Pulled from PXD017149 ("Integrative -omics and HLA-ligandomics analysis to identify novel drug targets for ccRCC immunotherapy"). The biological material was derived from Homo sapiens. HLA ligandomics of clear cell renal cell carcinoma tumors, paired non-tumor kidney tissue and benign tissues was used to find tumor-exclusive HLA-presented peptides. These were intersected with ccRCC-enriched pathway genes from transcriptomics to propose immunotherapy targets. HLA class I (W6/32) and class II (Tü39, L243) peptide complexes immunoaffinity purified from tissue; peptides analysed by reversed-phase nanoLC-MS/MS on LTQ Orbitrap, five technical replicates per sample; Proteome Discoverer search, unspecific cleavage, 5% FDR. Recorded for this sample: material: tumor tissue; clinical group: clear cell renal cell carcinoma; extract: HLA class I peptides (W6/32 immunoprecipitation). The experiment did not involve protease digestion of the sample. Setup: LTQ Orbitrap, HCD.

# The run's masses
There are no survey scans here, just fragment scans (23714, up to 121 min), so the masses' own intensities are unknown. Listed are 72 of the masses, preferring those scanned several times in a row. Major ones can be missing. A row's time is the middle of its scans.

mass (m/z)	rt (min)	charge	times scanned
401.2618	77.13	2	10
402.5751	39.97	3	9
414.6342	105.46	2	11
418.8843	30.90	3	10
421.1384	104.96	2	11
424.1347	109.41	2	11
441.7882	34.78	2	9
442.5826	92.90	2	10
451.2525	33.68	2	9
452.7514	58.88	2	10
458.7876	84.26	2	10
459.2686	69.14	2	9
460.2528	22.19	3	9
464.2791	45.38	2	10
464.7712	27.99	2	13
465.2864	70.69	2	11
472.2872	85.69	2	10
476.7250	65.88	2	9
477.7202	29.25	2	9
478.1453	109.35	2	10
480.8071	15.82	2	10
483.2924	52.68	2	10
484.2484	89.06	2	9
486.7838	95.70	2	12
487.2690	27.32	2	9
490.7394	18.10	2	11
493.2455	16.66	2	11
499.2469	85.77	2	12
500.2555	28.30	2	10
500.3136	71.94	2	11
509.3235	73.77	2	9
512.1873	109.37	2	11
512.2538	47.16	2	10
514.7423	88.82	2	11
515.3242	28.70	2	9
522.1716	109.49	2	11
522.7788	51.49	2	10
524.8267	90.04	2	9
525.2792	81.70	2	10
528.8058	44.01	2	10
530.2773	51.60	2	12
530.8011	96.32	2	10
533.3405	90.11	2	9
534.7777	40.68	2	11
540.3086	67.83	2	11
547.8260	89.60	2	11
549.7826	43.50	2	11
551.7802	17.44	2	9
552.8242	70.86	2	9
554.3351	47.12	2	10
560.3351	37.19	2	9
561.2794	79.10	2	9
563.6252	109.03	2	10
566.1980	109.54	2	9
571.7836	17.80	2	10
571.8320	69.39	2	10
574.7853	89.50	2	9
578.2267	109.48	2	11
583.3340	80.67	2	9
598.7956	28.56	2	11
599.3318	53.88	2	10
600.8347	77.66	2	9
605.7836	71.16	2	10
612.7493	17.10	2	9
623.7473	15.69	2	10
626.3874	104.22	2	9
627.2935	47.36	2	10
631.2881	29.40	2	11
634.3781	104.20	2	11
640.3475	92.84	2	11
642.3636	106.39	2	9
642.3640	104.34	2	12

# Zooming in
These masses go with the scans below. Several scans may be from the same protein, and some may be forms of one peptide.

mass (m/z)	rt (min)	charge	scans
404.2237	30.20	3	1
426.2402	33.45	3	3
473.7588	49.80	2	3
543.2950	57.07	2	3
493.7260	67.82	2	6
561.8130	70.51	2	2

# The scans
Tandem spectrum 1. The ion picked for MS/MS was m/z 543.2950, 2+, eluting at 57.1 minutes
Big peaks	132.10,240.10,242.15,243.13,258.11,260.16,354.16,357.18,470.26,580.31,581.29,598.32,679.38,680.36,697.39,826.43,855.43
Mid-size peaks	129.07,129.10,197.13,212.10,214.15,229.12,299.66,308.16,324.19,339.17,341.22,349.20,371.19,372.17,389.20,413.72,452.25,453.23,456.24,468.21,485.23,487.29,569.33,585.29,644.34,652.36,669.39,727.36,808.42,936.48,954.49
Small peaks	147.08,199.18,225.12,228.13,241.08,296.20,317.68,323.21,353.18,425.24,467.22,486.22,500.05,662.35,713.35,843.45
Ion assignments: 132.10 is y1, 214.15 is a2, 225.12 is b2-NH3, 228.13 is int QV, 229.12 is int VE, 240.10 is int EQ-H2O, 242.15 is b2, 243.13 is y2-NH3, 258.11 is int EQ, 260.16 is y2, 323.21 is b3-H2O, 324.19 is b3-NH3, 339.17 is int VEQ-H2O, 341.22 is b3, 357.18 is int VEQ, 371.19 is y3-H2O, 372.17 is y3-NH3, 389.20 is y3, 452.25 is b4-H2O, 453.23 is b4-NH3, 456.24 is int VEQV, 470.26 is b4, 485.23 is int QVEQ, 486.22 is int EQVE, 580.31 is b5-H2O, 581.29 is b5-NH3, 598.32 is b5, 669.39 is a6, 679.38 is b6-H2O, 680.36 is b6-NH3, 697.39 is b6, 727.36 is y6-H2O, 808.42 is b7-H2O, 826.43 is b7, 936.48 is b8-H2O, 954.49 is b8
Rank 1: QLVEQVEQI, 0.99
Protein: Transmembrane emp24 domain-containing protein 9 (TMED9, Q9BVK6)

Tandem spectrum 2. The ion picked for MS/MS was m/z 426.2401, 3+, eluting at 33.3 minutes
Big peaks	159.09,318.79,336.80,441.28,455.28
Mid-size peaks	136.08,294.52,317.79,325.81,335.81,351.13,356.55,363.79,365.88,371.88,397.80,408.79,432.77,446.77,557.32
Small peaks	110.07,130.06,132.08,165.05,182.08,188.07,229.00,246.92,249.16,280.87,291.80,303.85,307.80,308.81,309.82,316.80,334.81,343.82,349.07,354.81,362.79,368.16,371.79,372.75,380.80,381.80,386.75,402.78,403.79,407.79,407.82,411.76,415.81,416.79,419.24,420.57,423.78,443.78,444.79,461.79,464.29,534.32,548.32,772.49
Ion assignments: 110.07 is imm. H, 136.08 is imm. Y, 159.09 is imm. W, 182.08 is y1, 368.16 is y2, 386.75 is b6 2+, 420.57 is parent-NH3 3+, 446.77 is b7-NH3 2+, 455.28 is b7 2+, 548.32 is b8 2+, 772.49 is b6
Rank 1: RRKAFLHWY, 0.90
Protein: Tubulin beta-3 chain (TUBB3, Q13509) (or a close relative)

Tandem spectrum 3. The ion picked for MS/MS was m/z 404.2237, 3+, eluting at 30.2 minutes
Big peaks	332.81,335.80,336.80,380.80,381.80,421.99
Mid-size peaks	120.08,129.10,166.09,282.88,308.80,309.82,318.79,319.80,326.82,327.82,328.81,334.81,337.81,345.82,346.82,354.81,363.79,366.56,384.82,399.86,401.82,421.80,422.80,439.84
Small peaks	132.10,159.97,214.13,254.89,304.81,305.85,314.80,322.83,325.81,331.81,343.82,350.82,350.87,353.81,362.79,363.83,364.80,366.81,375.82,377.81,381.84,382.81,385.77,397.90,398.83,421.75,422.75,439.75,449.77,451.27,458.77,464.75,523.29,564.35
Ion assignments: 120.08 is imm. F, 166.09 is y1, 214.13 is b2, 449.77 is b8-H2O 2+, 458.77 is b8 2+, 523.29 is b9 2+
Rank 1: GRFKAEKVEF, 0.90
Protein: Receptor-type tyrosine-protein phosphatase gamma (PTPRG, P23470)

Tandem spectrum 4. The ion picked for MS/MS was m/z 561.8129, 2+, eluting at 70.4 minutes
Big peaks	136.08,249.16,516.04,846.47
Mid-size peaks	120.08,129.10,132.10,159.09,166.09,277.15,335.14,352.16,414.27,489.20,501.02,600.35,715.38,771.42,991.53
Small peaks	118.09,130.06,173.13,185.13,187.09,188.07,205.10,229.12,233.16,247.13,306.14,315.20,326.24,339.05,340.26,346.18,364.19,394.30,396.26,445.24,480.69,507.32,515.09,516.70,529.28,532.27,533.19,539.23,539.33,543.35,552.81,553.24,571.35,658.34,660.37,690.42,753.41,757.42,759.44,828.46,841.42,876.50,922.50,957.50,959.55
Ion assignments: 132.10 is y1, 136.08 is imm. Y, 159.09 is imm. W, 229.12 is y2-H2O, 247.13 is y2, 249.16 is a2, 277.15 is b2, 315.20 is int SVK, 346.18 is b3-H2O, 364.19 is b3, 414.27 is int SVKV, 445.24 is b4-H2O, 529.28 is int KVWD, 532.27 is y4, 552.81 is parent-H2O 2+, 660.37 is y5, 690.42 is b6, 759.44 is y6, 828.46 is y7-H2O, 846.47 is y7, 876.50 is b7, 959.55 is y8, 991.53 is b8
Rank 1: YLSVKVWDL, 0.99
Protein: Serine/threonine-protein phosphatase 2A 55 kDa regulatory subunit B delta isoform (PPP2R2D, Q66LE6)
Another precursor seems to contribute: AEKEISLWF, 2+, precursor 561.80. Ions: 166.09 is y1, 352.16 is y2, 658.34 is b6, 771.42 is b7, 922.50 is y7, 957.50 is b8

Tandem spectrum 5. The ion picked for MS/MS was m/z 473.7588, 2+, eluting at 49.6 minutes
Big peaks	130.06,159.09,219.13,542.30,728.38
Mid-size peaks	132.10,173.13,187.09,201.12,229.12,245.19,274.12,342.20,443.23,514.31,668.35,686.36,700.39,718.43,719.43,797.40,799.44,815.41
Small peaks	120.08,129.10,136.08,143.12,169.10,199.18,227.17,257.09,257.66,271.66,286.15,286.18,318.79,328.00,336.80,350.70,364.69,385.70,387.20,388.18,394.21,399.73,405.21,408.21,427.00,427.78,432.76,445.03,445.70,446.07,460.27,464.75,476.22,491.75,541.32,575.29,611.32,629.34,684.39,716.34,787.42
Ion assignments: 132.10 is y1, 159.09 is imm. W, 201.12 is y2-H2O, 219.13 is y2, 271.66 is b6 2+, 274.12 is int WS, 286.15 is int VW, 364.69 is b7 2+, 387.20 is y3-H2O, 405.21 is y3, 408.21 is b8 2+, 443.23 is b5, 464.75 is parent-H2O 2+, 514.31 is a6, 542.30 is b6, 700.39 is a7, 728.38 is b7, 787.42 is a8, 797.40 is b8-H2O, 815.41 is b8
Rank 1: GRSAAVWSL, 0.99
Protein: Serine/threonine-protein kinase pim-1 (PIM1, P11309)

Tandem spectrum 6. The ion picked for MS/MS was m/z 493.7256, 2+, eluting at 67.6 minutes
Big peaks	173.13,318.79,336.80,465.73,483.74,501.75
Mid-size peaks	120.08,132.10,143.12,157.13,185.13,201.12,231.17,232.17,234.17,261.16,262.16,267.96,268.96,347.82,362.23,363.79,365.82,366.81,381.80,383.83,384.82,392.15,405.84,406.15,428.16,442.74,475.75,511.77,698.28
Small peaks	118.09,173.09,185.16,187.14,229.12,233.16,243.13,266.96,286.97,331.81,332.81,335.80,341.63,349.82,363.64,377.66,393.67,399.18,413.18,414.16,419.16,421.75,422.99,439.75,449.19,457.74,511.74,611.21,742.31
Ion assignments: none
Rank 1: not identified

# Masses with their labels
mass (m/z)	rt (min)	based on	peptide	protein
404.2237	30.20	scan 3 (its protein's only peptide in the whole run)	GRFKAEKVEF	PTPRG (rests on one peptide)
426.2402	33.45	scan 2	RRKAFLHWY	TUBB3 (or a close relative)
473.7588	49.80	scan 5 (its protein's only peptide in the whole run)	GRSAAVWSL	PIM1 (rests on one peptide)
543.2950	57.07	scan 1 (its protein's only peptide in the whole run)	QLVEQVEQI	TMED9 (rests on one peptide)
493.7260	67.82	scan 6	unknown	-
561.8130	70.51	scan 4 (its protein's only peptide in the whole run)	YLSVKVWDL	PPP2R2D (rests on one peptide)